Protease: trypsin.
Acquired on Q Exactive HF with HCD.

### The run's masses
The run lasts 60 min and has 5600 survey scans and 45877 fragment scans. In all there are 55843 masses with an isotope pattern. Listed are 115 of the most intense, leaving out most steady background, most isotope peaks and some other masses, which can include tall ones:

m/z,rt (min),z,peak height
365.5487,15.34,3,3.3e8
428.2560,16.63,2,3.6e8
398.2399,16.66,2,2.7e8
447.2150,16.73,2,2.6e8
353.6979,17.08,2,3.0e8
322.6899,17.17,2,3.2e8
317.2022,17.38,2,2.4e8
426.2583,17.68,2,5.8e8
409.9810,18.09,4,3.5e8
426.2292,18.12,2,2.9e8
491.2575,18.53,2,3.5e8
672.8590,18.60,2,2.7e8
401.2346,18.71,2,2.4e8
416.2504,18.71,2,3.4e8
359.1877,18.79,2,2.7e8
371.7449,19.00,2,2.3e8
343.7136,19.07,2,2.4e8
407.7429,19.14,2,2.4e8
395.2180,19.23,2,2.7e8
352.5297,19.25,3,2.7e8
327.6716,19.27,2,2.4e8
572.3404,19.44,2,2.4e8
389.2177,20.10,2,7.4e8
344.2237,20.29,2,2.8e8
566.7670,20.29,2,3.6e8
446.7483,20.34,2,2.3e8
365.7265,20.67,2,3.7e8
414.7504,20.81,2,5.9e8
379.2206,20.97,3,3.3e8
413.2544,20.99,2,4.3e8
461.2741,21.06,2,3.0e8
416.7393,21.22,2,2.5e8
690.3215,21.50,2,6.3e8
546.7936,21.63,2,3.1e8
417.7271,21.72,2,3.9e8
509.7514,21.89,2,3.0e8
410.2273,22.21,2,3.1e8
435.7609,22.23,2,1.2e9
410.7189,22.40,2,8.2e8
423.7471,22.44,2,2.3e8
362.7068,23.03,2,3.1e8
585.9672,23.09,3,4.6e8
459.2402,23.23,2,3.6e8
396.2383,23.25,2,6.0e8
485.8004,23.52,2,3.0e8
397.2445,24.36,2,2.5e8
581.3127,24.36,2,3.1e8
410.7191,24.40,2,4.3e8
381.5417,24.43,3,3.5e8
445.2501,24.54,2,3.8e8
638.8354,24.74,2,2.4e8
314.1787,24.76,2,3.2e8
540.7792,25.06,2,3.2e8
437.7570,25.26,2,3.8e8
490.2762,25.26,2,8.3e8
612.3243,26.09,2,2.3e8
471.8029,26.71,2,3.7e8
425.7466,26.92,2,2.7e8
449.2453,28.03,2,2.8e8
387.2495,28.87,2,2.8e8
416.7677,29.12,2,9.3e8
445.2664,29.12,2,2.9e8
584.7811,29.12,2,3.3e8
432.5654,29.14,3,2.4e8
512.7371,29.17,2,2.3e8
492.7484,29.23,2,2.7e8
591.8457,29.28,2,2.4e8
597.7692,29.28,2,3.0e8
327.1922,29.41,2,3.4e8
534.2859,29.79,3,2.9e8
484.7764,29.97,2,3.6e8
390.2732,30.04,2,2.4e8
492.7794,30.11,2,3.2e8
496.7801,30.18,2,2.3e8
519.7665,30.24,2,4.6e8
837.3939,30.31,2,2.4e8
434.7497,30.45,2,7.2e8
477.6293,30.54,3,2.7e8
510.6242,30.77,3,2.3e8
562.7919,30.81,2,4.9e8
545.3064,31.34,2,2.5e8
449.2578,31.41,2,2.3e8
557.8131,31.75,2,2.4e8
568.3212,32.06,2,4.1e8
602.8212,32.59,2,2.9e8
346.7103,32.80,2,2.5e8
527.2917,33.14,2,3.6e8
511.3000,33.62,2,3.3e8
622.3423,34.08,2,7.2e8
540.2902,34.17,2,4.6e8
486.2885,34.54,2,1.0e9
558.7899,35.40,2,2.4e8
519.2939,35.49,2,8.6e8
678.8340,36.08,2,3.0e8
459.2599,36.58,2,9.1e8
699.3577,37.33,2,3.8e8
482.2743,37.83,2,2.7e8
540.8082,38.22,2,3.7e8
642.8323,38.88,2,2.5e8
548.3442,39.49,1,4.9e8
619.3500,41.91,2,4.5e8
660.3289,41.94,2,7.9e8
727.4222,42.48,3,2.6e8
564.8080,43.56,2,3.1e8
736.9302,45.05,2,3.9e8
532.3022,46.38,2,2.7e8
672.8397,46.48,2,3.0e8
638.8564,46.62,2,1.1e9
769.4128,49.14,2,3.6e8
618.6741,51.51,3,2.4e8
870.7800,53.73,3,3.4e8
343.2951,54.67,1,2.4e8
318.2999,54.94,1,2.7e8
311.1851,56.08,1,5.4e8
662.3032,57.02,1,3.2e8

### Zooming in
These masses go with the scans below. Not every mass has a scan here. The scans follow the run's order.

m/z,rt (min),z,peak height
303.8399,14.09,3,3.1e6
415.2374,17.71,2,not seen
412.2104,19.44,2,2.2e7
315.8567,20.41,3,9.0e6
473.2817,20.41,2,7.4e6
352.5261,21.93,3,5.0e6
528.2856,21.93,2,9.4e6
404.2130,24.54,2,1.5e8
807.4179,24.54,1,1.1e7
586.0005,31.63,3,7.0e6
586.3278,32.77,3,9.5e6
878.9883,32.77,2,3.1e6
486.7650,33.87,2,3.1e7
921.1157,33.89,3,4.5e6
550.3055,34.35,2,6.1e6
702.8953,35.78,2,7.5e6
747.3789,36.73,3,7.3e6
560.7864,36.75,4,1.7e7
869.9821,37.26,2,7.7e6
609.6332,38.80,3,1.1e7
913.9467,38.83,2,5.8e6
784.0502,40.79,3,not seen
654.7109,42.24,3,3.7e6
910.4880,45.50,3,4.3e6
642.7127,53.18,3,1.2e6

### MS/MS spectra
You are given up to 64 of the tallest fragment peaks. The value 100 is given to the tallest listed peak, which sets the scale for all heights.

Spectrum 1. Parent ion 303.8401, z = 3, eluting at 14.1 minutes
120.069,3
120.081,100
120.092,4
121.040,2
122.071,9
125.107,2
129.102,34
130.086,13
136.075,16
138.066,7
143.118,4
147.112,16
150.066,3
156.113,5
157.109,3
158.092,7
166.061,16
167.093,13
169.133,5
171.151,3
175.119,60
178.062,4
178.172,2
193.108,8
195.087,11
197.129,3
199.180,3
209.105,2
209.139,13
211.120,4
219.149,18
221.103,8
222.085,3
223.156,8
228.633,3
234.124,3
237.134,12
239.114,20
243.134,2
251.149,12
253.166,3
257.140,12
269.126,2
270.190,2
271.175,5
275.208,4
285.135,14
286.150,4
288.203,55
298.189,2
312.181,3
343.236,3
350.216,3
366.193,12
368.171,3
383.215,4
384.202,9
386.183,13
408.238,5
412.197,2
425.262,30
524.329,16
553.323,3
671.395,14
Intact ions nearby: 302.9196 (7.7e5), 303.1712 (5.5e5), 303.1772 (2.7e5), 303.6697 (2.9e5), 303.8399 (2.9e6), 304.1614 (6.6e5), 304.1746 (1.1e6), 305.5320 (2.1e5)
Fragment annotation: 175.119 = y1+ +R; 288.203 = y2+ +L; 425.262 = y3+ +H; 524.329 = y4+ +V; 671.395 = y5+ +F; 239.114 = b2+ +TH; 386.183 = b3+ +F; 157.109 = y1-H2O+; 158.092 = y1-NH3+; 270.190 = y2-H2O+; 271.175 = y2-NH3+; 408.238 = y3-NH3+; 221.103 = b2-H2O+; 368.171 = b3-H2O+; 234.124 = b4-H2O++; 211.120 = a2+; 209.139 = internal-VH-CO; 223.156 = internal-HL-CO; 237.134 = internal-VH; 251.149 = internal-HL; 257.140 = internal-HF-CO; 285.135 = internal-HF; 350.216 = internal-VHL; 384.202 = internal-HFV; 120.081 = imm. F
Putative IDs:
1. THFVHLR (prob. 98%)

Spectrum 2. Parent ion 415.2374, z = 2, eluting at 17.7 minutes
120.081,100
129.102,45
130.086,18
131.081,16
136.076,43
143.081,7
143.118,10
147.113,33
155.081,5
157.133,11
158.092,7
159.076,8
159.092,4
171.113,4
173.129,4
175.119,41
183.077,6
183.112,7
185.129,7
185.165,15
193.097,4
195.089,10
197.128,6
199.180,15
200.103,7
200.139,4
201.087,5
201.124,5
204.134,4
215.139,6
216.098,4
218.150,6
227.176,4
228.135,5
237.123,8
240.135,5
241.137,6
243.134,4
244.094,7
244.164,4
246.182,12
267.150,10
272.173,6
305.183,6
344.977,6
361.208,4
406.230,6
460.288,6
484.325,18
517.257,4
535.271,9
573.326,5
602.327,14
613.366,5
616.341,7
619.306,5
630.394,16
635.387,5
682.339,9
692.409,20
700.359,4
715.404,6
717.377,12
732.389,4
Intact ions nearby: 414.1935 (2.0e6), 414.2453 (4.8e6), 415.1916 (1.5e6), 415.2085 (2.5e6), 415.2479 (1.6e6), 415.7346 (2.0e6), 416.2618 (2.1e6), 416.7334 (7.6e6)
Fragment annotation: 175.119 = y1+ +R; 635.387 = y5+; 692.409 = y6+ +G; 195.089 = b2+ +HG; 158.092 = y1-NH3+; 406.230 = prec-H2O++; 120.081 = imm. F
Putative IDs:
1. HGTFLVR (prob. 75%)

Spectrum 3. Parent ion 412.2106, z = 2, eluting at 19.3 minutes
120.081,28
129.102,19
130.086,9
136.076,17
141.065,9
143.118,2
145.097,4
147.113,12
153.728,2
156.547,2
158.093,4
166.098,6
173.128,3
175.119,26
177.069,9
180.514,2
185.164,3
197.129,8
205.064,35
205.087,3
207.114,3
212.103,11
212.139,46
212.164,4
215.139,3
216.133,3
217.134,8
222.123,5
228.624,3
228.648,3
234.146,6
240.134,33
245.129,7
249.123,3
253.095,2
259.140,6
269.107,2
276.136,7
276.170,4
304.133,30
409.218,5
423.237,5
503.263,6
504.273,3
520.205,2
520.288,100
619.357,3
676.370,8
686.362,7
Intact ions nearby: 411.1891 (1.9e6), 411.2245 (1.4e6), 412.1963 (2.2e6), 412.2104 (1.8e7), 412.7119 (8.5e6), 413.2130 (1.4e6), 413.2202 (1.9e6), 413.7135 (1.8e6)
Fragment annotation: 175.119 = y1+ +R; 276.170 = y2+ +T; 423.237 = y3+ +F; 520.288 = y4+ +P; 619.357 = y5+ +V; 205.064 = b2+ +M[+15.9949]G; 304.133 = b3+ +V; 158.093 = y1-NH3+; 259.140 = y2-NH3+; 503.263 = y4-NH3+; 141.065 = b2-CH4SO+; 240.134 = b3-CH4SO+; 177.069 = a2+; 276.136 = a3+; 197.129 = internal-VP; 217.134 = internal-PF-CO; 245.129 = internal-PF; 249.123 = internal-FT; 120.081 = imm. F
Putative IDs:
1. M[+15.9949]GVPFTR (prob. 99%)

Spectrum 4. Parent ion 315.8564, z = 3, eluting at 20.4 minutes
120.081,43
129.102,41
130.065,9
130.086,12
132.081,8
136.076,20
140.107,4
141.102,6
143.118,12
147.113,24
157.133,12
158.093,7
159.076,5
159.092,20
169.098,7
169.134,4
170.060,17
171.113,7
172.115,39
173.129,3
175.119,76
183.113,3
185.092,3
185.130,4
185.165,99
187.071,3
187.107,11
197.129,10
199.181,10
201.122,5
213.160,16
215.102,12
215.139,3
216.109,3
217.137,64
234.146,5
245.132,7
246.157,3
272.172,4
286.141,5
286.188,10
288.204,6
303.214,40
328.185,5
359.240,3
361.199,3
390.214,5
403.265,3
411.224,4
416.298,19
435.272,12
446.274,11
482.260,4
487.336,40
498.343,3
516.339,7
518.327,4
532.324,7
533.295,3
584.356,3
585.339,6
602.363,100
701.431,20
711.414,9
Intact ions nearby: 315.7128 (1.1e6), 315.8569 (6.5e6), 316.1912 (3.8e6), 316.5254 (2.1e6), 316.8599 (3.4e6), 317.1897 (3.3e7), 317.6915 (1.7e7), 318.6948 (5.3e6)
Fragment annotation: 175.119 = y1+ +R; 303.214 = y2+ +K; 416.298 = y3+ +I; 487.336 = y4+ +A; 602.363 = y5+ +D; 701.431 = y6+ +V; 245.132 = b2+ +ML; 158.093 = y1-NH3+; 286.188 = y2-NH3+; 584.356 = y5-H2O+; 585.339 = y5-NH3+; 217.137 = a2+; 157.133 = internal-AI-CO; 159.076 = internal-DA-CO; 185.130 = internal-AI; 185.165 = internal-LV-CO; 187.071 = internal-DA; 187.107 = internal-VD-CO; 213.160 = internal-LV; 215.102 = internal-VD; 286.141 = internal-VDA; 328.185 = internal-LVD
Putative IDs:
1. MLVDAIKR (prob. 99%)

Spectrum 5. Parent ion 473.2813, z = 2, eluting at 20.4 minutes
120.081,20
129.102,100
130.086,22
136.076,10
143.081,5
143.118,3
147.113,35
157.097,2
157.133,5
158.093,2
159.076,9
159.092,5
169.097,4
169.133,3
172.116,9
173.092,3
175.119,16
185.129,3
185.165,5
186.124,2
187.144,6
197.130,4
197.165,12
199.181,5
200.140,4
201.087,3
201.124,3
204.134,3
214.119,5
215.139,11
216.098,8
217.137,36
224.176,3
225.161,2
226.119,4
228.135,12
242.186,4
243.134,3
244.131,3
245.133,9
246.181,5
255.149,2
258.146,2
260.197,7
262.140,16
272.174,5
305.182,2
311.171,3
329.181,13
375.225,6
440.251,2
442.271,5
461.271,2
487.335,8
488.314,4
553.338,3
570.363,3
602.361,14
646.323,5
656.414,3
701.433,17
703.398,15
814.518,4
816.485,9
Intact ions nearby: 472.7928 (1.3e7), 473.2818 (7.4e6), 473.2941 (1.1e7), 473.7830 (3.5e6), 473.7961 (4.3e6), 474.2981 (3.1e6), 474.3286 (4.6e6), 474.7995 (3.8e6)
The same neutral mass as scan 4, in a different charge state and at about the same time. Recurring here: scan 4's b2+, y1+, y4+, y5+ and y6+.
Fragment annotation: 175.119 = y1+ +R; 487.335 = y4+ +AIK; 602.361 = y5+ +D; 701.433 = y6+ +V; 814.518 = y7+ +L; 245.133 = b2+ +ML; 158.093 = y1-NH3+; 217.137 = a2+
Putative IDs:
1. MLVDAIKR (prob. 98%)

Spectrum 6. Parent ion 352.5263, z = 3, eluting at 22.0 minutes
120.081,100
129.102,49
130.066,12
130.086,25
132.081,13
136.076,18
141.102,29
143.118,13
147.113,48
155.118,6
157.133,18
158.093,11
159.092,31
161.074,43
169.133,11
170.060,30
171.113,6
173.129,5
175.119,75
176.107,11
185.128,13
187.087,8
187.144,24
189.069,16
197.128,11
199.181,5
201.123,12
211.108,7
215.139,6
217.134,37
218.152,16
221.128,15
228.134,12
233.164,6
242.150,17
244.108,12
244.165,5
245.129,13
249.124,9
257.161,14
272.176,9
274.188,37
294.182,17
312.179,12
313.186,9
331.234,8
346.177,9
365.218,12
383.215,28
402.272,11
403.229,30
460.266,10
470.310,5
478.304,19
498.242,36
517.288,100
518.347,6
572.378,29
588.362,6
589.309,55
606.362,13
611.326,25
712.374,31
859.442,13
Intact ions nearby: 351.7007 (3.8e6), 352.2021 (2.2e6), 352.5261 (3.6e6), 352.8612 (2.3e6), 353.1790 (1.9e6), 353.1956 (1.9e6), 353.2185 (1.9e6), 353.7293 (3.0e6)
Fragment annotation: 175.119 = y1+ +R; 312.179 = y2+ +H; 383.215 = y3+ +A; 498.242 = y4+ +D; 611.326 = y5+ +I; 712.374 = y6+ +T; 859.442 = y7+ +F; 197.128 = b2+ +VP; 158.093 = y1-NH3+; 169.133 = a2+; 346.177 = internal-PFT; 120.081 = imm. F
Putative IDs:
1. VPFTIDAHR (prob. 99%)

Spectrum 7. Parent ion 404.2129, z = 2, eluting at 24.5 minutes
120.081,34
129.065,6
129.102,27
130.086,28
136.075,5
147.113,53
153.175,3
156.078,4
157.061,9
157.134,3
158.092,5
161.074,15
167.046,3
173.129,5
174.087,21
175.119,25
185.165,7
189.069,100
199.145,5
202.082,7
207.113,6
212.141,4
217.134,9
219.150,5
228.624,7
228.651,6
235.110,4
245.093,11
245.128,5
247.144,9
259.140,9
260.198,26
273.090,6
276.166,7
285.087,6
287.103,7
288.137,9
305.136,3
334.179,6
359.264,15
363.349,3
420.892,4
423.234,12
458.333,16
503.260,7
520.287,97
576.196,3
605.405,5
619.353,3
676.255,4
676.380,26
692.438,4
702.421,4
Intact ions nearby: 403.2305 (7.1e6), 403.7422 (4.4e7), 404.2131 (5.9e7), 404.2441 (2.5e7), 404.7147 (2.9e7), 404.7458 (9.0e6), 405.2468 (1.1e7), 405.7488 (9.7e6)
Compared with scan 3, the neutral mass is about 16.00 Da lighter. The peaks in common include that scan's y1+, y2+, y3+, y4+ and y5+. Shifted by that mass: scan 3's b2+ to 189.069, b3+ to 288.137.
Fragment annotation: 175.119 = y1+ +R; 276.166 = y2+ +T; 423.234 = y3+ +F; 520.287 = y4+ +P; 619.353 = y5+ +V; 676.380 = y6+ +G; 189.069 = b2+ +MG; 288.137 = b3+ +V; 158.092 = y1-NH3+; 259.140 = y2-NH3+; 503.260 = y4-NH3+; 161.074 = a2+; 217.134 = internal-PF-CO; 245.128 = internal-PF; 120.081 = imm. F
Putative IDs:
1. MGVPFTR (prob. 99%)
Further peaks fit a co-eluting peptide: NSFVVIK [z=2] - 147.113 = y1+; 202.082 = b2+; 260.198 = y2+; 359.264 = y3+; 458.333 = y4+; 605.405 = y5+; 692.438 = y6+

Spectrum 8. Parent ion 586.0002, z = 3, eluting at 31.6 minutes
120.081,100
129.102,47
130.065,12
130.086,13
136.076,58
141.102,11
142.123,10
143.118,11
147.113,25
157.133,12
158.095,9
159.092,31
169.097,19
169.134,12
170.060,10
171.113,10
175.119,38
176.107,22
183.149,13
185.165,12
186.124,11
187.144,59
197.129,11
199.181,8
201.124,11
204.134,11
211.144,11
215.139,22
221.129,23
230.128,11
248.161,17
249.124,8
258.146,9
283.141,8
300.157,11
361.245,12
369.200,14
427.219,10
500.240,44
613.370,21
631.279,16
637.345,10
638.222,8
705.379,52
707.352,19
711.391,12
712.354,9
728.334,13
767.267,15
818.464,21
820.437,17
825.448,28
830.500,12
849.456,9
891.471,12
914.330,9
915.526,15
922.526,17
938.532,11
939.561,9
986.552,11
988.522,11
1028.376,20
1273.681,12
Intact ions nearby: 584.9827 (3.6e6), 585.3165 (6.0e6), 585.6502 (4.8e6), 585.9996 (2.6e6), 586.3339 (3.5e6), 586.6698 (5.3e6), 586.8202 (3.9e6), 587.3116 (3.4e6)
Fragment annotation: 147.113 = y1+ +K; 248.161 = y2+ +T; 361.245 = y3+ +L; 705.379 = y7+; 818.464 = y8+ +I; 825.448 = b8+; 938.532 = b9+ +I; 129.102 = y1-H2O+; 130.086 = y1-NH3+; 186.124 = a2+
Putative IDs:
1. VNGKPLTDIIGTDALTK (prob. 90%)

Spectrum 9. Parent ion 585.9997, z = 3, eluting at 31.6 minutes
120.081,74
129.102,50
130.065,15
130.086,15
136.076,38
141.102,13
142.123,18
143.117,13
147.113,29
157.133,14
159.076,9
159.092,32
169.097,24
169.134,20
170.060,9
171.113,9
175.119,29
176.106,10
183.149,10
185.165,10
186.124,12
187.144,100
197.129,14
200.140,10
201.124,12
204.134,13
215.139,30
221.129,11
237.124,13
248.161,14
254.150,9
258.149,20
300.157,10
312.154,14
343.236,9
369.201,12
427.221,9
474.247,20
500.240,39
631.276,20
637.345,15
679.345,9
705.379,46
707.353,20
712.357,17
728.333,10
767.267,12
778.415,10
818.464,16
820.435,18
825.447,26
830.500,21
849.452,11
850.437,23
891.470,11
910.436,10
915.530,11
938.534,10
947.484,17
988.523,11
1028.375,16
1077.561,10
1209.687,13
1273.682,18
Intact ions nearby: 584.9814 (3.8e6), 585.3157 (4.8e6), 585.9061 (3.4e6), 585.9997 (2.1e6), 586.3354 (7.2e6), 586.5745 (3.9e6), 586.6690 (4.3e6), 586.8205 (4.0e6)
Same precursor as scan 8 and at about the same time. Shared peaks include scan 8's b8+, b9+, y1+, y2+, y7+ and y8+.
Fragment annotation: 147.113 = y1+ +K; 248.161 = y2+ +T; 705.379 = y7+; 818.464 = y8+ +I; 825.447 = b8+; 938.534 = b9+ +I; 1209.687 = b12+ +IGT; 129.102 = y1-H2O+; 130.086 = y1-NH3+; 343.236 = y3-H2O+; 186.124 = a2+
Putative IDs:
1. VNGKPLTDIIGTDALTK (prob. 90%)

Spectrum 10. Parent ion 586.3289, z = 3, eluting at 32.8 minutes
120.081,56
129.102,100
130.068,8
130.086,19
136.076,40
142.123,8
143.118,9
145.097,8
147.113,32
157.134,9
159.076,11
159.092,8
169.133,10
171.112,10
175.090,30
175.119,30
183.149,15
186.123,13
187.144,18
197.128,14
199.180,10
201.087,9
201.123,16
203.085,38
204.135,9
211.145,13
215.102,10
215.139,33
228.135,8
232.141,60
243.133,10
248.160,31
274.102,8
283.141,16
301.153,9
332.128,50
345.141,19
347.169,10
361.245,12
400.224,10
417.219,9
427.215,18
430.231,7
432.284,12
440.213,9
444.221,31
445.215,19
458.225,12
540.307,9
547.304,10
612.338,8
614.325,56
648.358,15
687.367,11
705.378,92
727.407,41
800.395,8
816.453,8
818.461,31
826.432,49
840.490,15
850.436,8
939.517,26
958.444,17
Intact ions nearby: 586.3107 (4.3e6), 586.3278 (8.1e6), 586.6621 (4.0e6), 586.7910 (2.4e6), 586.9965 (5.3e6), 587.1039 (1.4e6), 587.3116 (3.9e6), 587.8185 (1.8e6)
Compared with scan 8, this peptide measures about 0.99 Da heavier. The peaks in common include scan 8's y1+, y2+, y3+, y7+ and y8+. Moved by the same mass: scan 8's b8+ to 826.432, b9+ to 939.517.
Fragment annotation: 147.113 = y1+ +K; 248.160 = y2+ +T; 361.245 = y3+ +L; 432.284 = y4+ +A; 547.304 = y5+ +D; 648.358 = y6+ +T; 705.378 = y7+ +G; 818.461 = y8+ +I; 215.102 = b2+ +VN[+0.9840]; 400.224 = b4+ +GK; 826.432 = b8+; 939.517 = b9+ +I; 129.102 = y1-H2O+; 130.086 = y1-NH3+; 687.367 = y7-H2O+; 274.102 = internal-GTD; 301.153 = internal-N[+0.9840]GK; 345.141 = internal-GTDA; 540.307 = internal-PLTDI
Putative IDs:
1. VN[+0.9840]GKPLTDIIGTDALTK (prob. 98%)

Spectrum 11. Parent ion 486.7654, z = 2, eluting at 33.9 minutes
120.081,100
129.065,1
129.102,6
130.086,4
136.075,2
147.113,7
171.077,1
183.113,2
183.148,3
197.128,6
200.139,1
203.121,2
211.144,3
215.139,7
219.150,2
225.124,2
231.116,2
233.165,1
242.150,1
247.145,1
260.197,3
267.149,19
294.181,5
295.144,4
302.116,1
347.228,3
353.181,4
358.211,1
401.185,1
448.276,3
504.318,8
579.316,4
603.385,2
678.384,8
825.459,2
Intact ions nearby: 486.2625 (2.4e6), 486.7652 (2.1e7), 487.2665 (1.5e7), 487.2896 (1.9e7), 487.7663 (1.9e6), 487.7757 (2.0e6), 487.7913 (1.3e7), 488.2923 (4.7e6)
Fragment annotation: 147.113 = y1+ +K; 260.197 = y2+ +L; 347.228 = y3+ +S; 448.276 = y4+ +T; 579.316 = y5+ +M; 678.384 = y6+ +V; 825.459 = y7+ +F; 295.144 = b2+ +FF; 129.102 = y1-H2O+; 130.086 = y1-NH3+; 267.149 = a2+; 203.121 = internal-VM-CO; 219.150 = internal-FV-CO; 231.116 = internal-VM; 247.145 = internal-FV; 120.081 = imm. F
Putative IDs:
1. FFVMTSLK (prob. 99%)

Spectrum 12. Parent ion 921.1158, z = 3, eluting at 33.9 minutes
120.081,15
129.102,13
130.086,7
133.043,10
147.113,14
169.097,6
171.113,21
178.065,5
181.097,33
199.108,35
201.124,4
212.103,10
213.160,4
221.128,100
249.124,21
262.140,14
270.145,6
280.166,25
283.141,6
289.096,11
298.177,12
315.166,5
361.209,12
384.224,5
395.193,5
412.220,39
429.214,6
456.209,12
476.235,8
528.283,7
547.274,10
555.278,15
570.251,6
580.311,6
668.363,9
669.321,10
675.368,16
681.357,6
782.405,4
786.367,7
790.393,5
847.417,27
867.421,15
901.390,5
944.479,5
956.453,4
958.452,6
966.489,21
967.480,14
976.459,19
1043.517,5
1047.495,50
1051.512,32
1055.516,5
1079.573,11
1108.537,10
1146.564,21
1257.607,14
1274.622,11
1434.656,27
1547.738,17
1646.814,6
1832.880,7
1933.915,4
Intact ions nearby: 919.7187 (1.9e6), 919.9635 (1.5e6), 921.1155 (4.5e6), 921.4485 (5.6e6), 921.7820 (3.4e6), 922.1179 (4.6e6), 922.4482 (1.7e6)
Fragment annotation: 147.113 = y1+ +K; 262.140 = y2+ +D; 361.209 = y3+ +V; 476.235 = y4+ +D; 547.274 = y5+ +A; 675.368 = y6+ +K; 790.393 = y7+ +D; 847.417 = y8+ +G; 976.459 = y9+ +E; 1047.495 = y10+ +A; 1146.564 = y11+ +V; 1274.622 = y12+ +Q; 1434.656 = y13+ +C[+57.0215]; 1547.738 = y14+ +I; 1646.814 = y15+ +V; 1832.880 = y17+ +GE; 1933.915 = y18+ +T; 1051.512 = y20++ +PA; 1108.537 = y21++ +N; 249.124 = b2+ +TF; 129.102 = y1-H2O+; 130.086 = y1-NH3+; 958.452 = y9-H2O+; 1257.607 = y12-NH3+; 429.214 = b4-H2O+; 528.283 = b5-H2O+; 221.128 = a2+; 169.097 = internal-PA; 171.113 = internal-VA; 181.097 = internal-PT-H2O; 199.108 = internal-PT; 201.124 = internal-TV; 212.103 = internal-NP; 213.160 = internal-VI; 270.145 = internal-PAT; 280.166 = internal-PTV-H2O; 283.141 = internal-NPA; 289.096 = internal-C[+57.0215]Q; 298.177 = internal-PTV; 315.166 = internal-TVN; 412.220 = internal-PTVN; 456.209 = internal-PATGE; 555.278 = internal-PATGEV; 580.311 = internal-PTVNPA; 120.081 = imm. F; 133.043 = imm. C(cam)
Putative IDs:
1. TFPTVNPATGEVIC[+57.0215]QVAEGDKADVDK (prob. 99%)

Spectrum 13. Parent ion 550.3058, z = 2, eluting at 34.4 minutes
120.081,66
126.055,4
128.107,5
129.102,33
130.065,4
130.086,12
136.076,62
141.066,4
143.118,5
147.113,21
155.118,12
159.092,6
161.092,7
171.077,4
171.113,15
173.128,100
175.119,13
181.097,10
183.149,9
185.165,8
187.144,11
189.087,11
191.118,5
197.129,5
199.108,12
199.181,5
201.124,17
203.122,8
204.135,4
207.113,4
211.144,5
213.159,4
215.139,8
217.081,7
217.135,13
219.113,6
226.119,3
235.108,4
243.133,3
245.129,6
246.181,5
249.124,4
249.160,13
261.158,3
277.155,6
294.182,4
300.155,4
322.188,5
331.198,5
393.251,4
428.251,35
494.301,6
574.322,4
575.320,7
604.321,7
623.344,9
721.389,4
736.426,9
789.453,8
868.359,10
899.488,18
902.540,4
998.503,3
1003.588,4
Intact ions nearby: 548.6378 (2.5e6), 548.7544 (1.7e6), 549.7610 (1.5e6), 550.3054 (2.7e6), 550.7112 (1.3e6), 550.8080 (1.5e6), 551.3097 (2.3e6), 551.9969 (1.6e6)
Fragment annotation: 147.113 = y1+ +K; 246.181 = y2+ +V; 393.251 = y3+ +F; 494.301 = y4+ +T; 623.344 = y5+ +E; 736.426 = y6+ +L; 899.488 = y7+ +Y; 201.124 = b2+ +SI; 129.102 = y1-H2O+; 130.086 = y1-NH3+; 173.128 = a2+; 215.139 = internal-LE-CO; 243.133 = internal-LE; 249.124 = internal-TF; 249.160 = internal-IY-CO; 277.155 = internal-IY; 120.081 = imm. F; 136.076 = imm. Y
Putative IDs:
1. SIYLETFVK (prob. 99%)

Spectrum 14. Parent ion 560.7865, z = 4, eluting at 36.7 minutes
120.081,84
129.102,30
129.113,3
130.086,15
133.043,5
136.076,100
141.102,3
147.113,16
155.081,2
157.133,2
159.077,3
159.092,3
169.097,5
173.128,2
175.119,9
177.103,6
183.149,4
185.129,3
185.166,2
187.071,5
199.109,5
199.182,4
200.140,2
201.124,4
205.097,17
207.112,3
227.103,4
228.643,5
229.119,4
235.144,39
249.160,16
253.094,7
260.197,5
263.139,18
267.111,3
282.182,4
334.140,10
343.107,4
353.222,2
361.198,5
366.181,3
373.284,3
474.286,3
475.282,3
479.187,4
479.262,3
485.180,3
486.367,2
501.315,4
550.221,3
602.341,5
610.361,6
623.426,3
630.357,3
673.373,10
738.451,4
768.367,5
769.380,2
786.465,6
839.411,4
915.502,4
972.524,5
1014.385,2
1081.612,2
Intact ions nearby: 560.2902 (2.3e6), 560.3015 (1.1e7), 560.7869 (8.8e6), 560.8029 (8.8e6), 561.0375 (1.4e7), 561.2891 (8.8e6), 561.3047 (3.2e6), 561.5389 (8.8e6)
Fragment annotation: 147.113 = y1+ +K; 260.197 = y2+ +L; 373.284 = y3+ +L; 486.367 = y4+ +L; 623.426 = y5+ +H; 738.451 = y6+ +D; 263.139 = b2+ +VY; 129.102 = y1-H2O+; 130.086 = y1-NH3+; 235.144 = a2+; 366.181 = internal-IDH; 479.187 = internal-PEHD; 479.262 = internal-IDHL; 136.076 = imm. Y
Putative IDs:
1. VYIPEHDAYADDIDHLLLK (prob. 90%)

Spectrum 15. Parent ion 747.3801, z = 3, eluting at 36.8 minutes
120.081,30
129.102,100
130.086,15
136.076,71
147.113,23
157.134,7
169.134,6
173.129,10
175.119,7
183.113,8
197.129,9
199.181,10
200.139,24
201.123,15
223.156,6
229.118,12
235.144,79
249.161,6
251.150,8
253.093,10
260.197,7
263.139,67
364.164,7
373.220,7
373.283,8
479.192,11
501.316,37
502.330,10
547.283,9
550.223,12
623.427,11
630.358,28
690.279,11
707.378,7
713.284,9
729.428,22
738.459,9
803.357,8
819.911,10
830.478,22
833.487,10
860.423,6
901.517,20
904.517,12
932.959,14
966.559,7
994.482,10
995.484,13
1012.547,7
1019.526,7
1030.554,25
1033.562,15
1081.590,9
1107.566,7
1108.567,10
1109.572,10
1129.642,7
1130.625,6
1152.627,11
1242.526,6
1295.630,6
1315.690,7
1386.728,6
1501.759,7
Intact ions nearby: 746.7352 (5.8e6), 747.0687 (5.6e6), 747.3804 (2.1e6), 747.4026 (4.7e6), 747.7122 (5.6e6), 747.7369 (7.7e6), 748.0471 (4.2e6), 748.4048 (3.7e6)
Same neutral mass as scan 14, at another charge and at about the same time. Shared peaks include scan 14's b2+, y1+, y2+, y3+, y5+ and y6+.
Fragment annotation: 147.113 = y1+ +K; 260.197 = y2+ +L; 373.283 = y3+ +L; 623.427 = y5+ +HL; 738.459 = y6+ +D; 966.559 = y8+ +DI; 1081.590 = y9+ +D; 1152.627 = y10+ +A; 1315.690 = y11+ +Y; 1386.728 = y12+ +A; 1501.759 = y13+ +D; 819.911 = y14++ +H; 932.959 = y16++ +PE; 263.139 = b2+ +VY; 129.102 = y1-H2O+; 130.086 = y1-NH3+; 235.144 = a2+; 364.164 = internal-PEH; 479.192 = internal-PEHD; 550.223 = internal-PEHDA; 136.076 = imm. Y
Putative IDs:
1. VYIPEHDAYADDIDHLLLK (prob. 99%)

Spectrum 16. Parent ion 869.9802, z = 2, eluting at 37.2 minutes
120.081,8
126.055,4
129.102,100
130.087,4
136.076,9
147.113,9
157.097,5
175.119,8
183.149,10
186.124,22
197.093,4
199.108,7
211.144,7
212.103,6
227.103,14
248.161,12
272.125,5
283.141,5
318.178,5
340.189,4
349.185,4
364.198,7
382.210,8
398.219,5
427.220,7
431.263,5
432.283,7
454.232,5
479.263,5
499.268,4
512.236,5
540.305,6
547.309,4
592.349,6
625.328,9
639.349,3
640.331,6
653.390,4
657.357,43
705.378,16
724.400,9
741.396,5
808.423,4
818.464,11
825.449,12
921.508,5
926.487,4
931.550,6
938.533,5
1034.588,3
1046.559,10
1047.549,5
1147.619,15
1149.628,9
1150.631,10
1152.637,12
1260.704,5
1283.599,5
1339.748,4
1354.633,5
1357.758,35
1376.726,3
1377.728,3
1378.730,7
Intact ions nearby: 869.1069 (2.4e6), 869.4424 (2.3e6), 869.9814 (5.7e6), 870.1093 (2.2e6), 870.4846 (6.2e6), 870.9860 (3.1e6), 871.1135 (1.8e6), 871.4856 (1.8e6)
Compared with scan 9, the neutral mass is about 17.03 Da lighter. The peaks in common include scan 9's y1+, y2+, y7+ and y8+. Shifted by that mass: scan 9's b8+ to 808.423, b9+ to 921.508.
Fragment annotation: 147.113 = y1+ +K; 248.161 = y2+ +T; 432.283 = y4+ +AL; 547.309 = y5+ +D; 705.378 = y7+ +GT; 818.464 = y8+ +I; 931.550 = y9+ +I; 1147.619 = y11+ +TD; 1260.704 = y12+ +L; 1357.758 = y13+ +P; 197.093 = b2+ +VN[-17.0265]; 382.210 = b4+ +GK; 479.263 = b5+ +P; 592.349 = b6+ +L; 808.423 = b8+ +TD; 921.508 = b9+ +I; 1034.588 = b10+ +I; 1378.730 = b14+; 129.102 = y1-H2O+; 130.087 = y1-NH3+; 1339.748 = y13-H2O+; 364.198 = b4-H2O+; 283.141 = internal-N[-17.0265]GK; 427.220 = internal-PLTD; 540.305 = internal-PLTDI; 653.390 = internal-PLTDII
Putative IDs:
1. VN[-17.0265]GKPLTDIIGTDALTK (prob. 70%)

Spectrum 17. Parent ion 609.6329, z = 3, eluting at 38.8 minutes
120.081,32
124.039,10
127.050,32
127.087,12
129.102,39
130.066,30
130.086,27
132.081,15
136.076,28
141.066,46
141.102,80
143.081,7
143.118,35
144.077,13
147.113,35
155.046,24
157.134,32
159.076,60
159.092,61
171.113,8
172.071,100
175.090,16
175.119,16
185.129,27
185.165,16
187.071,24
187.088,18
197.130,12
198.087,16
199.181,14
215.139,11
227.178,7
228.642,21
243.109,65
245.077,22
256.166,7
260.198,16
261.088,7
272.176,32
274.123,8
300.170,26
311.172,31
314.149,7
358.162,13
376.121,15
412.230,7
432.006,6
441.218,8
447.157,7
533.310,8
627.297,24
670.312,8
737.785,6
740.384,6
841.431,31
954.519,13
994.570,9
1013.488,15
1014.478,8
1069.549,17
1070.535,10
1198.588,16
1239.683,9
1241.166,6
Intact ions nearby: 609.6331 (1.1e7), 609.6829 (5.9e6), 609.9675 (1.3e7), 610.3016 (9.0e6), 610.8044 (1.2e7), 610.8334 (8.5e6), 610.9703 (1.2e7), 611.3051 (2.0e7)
Fragment annotation: 175.119 = y1+ +R; 441.218 = y3+ +HE; 627.297 = y4+ +W; 314.149 = y4++; 740.384 = y5+ +L; 841.431 = y6+ +T; 954.519 = y7+ +I; 1069.549 = y8+ +D; 1198.588 = y9+ +E; 172.071 = b2+ +GN; 243.109 = b3+ +A; 155.046 = b2-NH3+; 144.077 = a2+; 256.166 = internal-AIA; 274.123 = internal-AAM; 358.162 = internal-EDI; 447.157 = internal-AMED; 159.092 = imm. W
Putative IDs:
1. GNAIAAMEDITLWHER (prob. 99%)

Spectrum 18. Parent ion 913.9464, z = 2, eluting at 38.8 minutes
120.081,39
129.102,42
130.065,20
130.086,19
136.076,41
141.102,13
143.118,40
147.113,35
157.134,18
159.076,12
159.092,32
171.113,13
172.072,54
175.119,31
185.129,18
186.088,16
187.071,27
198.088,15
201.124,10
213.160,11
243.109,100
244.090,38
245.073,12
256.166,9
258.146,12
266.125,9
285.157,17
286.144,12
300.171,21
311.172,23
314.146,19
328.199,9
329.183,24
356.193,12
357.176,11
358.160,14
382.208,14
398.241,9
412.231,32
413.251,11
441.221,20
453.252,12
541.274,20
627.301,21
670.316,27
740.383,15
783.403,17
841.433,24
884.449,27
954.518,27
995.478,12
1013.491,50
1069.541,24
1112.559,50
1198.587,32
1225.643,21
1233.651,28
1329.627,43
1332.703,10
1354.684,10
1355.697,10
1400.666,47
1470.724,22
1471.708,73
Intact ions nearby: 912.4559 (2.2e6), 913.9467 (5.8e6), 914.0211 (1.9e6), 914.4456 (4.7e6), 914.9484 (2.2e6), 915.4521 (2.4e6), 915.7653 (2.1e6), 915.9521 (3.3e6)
The same neutral mass as scan 17, at another charge and at about the same time. Shared peaks include scan 17's y1+, y3+, y4+, y5+, y6+, y7+, y8+ and y9+.
Fragment annotation: 175.119 = y1+ +R; 441.221 = y3+ +HE; 627.301 = y4+ +W; 740.383 = y5+ +L; 841.433 = y6+ +T; 954.518 = y7+ +I; 1069.541 = y8+ +D; 1198.587 = y9+ +E; 1329.627 = y10+ +M; 1400.666 = y11+ +A; 1471.708 = y12+ +A; 172.072 = b2+ +GN; 243.109 = b3+ +A; 356.193 = b4+ +I; 328.199 = a4+; 256.166 = internal-AIA; 358.160 = internal-EDI; 159.092 = imm. W
Putative IDs:
1. GNAIAAMEDITLWHER (prob. 99%)

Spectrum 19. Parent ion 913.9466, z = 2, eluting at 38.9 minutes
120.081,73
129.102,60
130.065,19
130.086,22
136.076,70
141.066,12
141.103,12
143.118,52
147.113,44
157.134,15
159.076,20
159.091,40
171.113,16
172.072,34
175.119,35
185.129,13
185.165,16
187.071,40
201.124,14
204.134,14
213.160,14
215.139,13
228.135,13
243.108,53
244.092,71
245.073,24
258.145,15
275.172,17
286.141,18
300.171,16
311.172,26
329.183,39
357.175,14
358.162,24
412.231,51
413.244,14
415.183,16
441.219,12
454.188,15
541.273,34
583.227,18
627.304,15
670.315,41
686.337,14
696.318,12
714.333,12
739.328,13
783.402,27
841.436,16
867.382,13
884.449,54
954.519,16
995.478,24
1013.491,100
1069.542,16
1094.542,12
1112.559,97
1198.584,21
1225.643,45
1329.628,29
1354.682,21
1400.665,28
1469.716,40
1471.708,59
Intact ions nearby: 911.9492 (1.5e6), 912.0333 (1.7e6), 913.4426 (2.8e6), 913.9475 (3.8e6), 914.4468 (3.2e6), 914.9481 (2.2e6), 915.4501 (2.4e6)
The same precursor as scan 18 and at about the same time. Shared peaks include scan 18's y4+, y6+, y7+, y8+, y9+, y10+, y11+ and y12+.
Fragment annotation: 175.119 = y1+ +R; 441.219 = y3+ +HE; 627.304 = y4+ +W; 841.436 = y6+ +TL; 954.519 = y7+ +I; 1069.542 = y8+ +D; 1198.584 = y9+ +E; 1329.628 = y10+ +M; 1400.665 = y11+ +A; 1471.708 = y12+ +A; 172.072 = b2+ +GN; 243.108 = b3+ +A; 358.162 = internal-EDI; 159.091 = imm. W
Putative IDs:
1. GNAIAAMEDITLWHER (prob. 99%)
Further peaks fit a co-eluting peptide: GEGIDELVETIEEHQK [z=2] - 147.113 = y1+; 187.071 = b2+; 244.092 = b3+; 275.172 = y2+; 357.175 = b4+; 412.231 = y3+; 541.273 = y4+; 670.315 = y5+; 714.333 = b7+; 783.402 = y6+; 884.449 = y7+; 1013.491 = y8+; 1112.559 = y9+; 1225.643 = y10+; 1354.682 = y11+; 1469.716 = y12+

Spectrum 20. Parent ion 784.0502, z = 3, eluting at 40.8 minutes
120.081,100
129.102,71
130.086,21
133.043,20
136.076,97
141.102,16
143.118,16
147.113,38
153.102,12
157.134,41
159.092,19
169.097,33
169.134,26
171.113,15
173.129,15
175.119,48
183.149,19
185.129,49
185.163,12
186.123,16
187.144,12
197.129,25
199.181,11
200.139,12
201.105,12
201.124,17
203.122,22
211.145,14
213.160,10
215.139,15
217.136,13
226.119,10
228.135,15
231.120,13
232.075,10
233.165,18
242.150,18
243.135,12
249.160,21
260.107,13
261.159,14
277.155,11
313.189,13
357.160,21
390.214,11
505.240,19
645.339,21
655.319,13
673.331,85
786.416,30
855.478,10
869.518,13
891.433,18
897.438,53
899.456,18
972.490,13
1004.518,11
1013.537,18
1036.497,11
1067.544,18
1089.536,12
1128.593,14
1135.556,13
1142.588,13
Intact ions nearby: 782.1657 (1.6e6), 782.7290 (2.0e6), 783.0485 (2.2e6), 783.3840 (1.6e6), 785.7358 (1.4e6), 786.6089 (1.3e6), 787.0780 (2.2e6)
Fragment annotation: 175.119 = y1+ +R; 897.438 = y8+; 1067.544 = y10+ +GL; 185.129 = b2+ +LA; 186.123 = y3-H2O++; 157.134 = a2+; 120.081 = imm. F; 133.043 = imm. C(cam)
Putative IDs:
1. LAAC[+57.0215]FIDSMASLGLPGHGC[+57.0215]TIR picked at isotope +3 (prob. 50%)

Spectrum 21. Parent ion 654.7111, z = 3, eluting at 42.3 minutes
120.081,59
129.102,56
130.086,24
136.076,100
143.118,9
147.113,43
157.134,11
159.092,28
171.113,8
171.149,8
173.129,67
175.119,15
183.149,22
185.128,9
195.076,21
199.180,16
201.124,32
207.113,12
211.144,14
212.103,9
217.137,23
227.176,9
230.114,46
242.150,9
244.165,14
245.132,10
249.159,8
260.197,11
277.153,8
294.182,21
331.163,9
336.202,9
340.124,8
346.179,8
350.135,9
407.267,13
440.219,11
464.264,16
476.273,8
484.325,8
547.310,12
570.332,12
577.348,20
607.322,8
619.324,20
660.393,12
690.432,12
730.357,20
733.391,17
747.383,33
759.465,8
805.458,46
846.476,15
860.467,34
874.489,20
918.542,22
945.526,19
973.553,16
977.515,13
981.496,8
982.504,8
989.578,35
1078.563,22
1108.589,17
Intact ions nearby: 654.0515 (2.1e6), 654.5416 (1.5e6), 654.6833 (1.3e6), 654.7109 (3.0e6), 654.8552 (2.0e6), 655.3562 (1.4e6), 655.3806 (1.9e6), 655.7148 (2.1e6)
Fragment annotation: 147.113 = y1+ +K; 260.197 = y2+ +L; 619.324 = y5+ +NNM; 747.383 = y6+ +Q; 860.467 = y7+ +L; 973.553 = y8+ +L; 336.202 = b3+ +VVH; 464.264 = b4+ +Q; 577.348 = b5+ +L; 690.432 = b6+ +I; 805.458 = b7+ +D; 918.542 = b8+ +L; 989.578 = b9+ +A; 129.102 = y1-H2O+; 130.086 = y1-NH3+; 730.357 = y6-NH3+; 171.149 = a2+
Putative IDs:
1. VVHQLIDLALLQNNMLK (prob. 99%)
Further peaks fit a co-eluting peptide: TQTMLYYLFK [z=2] - 230.114 = b2+; 294.182 = y2+; 331.163 = b3+; 407.267 = y3+; 570.332 = y4+; 733.391 = y5+; 846.476 = y6+; 977.515 = y7+; 1078.563 = y8+

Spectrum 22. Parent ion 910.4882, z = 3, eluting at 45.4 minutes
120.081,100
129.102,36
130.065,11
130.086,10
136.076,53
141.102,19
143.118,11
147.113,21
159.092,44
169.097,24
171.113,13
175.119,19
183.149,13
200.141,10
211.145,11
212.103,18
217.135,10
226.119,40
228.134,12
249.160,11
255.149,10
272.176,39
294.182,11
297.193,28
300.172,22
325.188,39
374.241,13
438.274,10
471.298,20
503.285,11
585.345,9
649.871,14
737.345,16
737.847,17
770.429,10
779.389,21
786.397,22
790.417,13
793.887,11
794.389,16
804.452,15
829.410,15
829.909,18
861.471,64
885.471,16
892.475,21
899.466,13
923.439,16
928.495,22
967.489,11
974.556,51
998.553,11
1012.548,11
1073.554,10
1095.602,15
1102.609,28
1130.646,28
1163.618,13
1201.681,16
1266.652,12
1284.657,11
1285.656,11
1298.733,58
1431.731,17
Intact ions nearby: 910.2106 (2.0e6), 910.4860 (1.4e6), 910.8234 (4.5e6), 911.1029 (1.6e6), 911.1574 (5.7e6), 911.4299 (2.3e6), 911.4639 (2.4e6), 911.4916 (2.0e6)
Fragment annotation: 147.113 = y1+ +K; 374.241 = y3+ +NL; 503.285 = y4+ +E; 804.452 = y7+ +STI; 861.471 = y8+ +G; 974.556 = y9+ +I; 1130.646 = y11+ +GV; 1201.681 = y12+ +A; 1298.733 = y13+ +P; 649.871 = y13++; 300.172 = b2+ +WL; 770.429 = b7+; 899.466 = b8+ +E; 1012.548 = b9+ +I; 1284.657 = b12+ +NAS; 1431.731 = b13+ +F; 129.102 = y1-H2O+; 130.086 = y1-NH3+; 1266.652 = b12-H2O+; 272.176 = a2+; 141.102 = internal-PA-CO; 143.118 = internal-IG-CO; 169.097 = internal-PA; 171.113 = internal-IG; 200.141 = internal-IN-CO; 226.119 = internal-PAG; 228.134 = internal-IN; 325.188 = internal-PAGV; 438.274 = internal-PAGVI; 120.081 = imm. F; 159.092 = imm. W; 1285.656 = b12+ isotope
Putative IDs:
1. WLEGGKVEINASFPAGVIGSTIENLK (prob. 99%)

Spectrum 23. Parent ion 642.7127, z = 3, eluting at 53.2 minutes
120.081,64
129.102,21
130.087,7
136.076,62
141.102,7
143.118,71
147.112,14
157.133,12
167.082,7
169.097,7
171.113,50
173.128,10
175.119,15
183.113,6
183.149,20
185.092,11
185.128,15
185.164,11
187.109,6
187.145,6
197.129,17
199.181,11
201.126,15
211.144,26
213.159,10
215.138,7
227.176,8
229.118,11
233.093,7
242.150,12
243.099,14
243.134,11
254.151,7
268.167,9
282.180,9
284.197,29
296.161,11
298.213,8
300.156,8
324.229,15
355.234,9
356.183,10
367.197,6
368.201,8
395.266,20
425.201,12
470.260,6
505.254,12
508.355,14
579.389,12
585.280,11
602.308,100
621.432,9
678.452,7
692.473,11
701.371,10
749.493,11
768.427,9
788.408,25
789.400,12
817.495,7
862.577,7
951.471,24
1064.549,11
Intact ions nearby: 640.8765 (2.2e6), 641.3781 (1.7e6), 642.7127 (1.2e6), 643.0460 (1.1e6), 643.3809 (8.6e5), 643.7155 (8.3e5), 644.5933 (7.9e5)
Fragment annotation: 175.119 = y1+ +R; 505.254 = y4+ +GLC[+57.0215]; 602.308 = y5+ +P; 701.371 = y6+ +V; 788.408 = y7+ +S; 951.471 = y8+ +Y; 1064.549 = y9+ +L; 171.113 = b2+ +AV; 284.197 = b3+ +L; 355.234 = b4+ +A; 678.452 = b7+ +PLL; 749.493 = b8+ +A; 862.577 = b9+ +L; 585.280 = y5-NH3+; 143.118 = a2+; 141.102 = internal-AP-CO; 157.133 = internal-LA-CO; 169.097 = internal-AP; 183.149 = internal-PL-CO; 185.128 = internal-LA; 185.164 = internal-VL-CO; 187.109 = internal-SV; 197.129 = internal-VP; 199.181 = internal-LL-CO; 211.144 = internal-PL; 213.159 = internal-VL; 227.176 = internal-LL; 254.151 = internal-VPG; 268.167 = internal-PGL; 282.180 = internal-LAP; 298.213 = internal-LLA; 324.229 = internal-PLL; 395.266 = internal-LAPL; 621.432 = internal-PLLALL; 136.076 = imm. Y
Putative IDs:
1. AVLAPLLALLYSVPGLC[+57.0215]R (prob. 99%)

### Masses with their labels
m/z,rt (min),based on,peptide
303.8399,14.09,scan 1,THFVHLR
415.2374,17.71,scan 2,HGTFLVR (uncertain)
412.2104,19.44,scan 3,M[+15.9949]GVPFTR
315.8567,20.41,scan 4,MLVDAIKR
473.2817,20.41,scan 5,MLVDAIKR
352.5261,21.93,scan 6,VPFTIDAHR
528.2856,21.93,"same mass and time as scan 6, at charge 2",VPFTIDAHR
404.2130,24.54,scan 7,MGVPFTR
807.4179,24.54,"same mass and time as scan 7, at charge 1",MGVPFTR
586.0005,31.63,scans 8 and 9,VNGKPLTDIIGTDALTK
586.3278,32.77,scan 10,VN[+0.9840]GKPLTDIIGTDALTK
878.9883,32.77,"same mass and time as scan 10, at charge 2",VN[+0.9840]GKPLTDIIGTDALTK
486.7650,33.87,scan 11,FFVMTSLK
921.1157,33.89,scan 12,TFPTVNPATGEVIC[+57.0215]QVAEGDKADVDK
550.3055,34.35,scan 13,SIYLETFVK
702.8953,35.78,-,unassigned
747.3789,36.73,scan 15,VYIPEHDAYADDIDHLLLK
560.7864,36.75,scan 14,VYIPEHDAYADDIDHLLLK
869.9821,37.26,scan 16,VN[-17.0265]GKPLTDIIGTDALTK (uncertain)
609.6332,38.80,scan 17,GNAIAAMEDITLWHER
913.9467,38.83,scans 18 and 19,GNAIAAMEDITLWHER
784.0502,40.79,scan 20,LAAC[+57.0215]FIDSMASLGLPGHGC[+57.0215]TIR picked at isotope +3 (uncertain)
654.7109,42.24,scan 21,VVHQLIDLALLQNNMLK
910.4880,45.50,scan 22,WLEGGKVEINASFPAGVIGSTIENLK
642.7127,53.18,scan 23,AVLAPLLALLYSVPGLC[+57.0215]R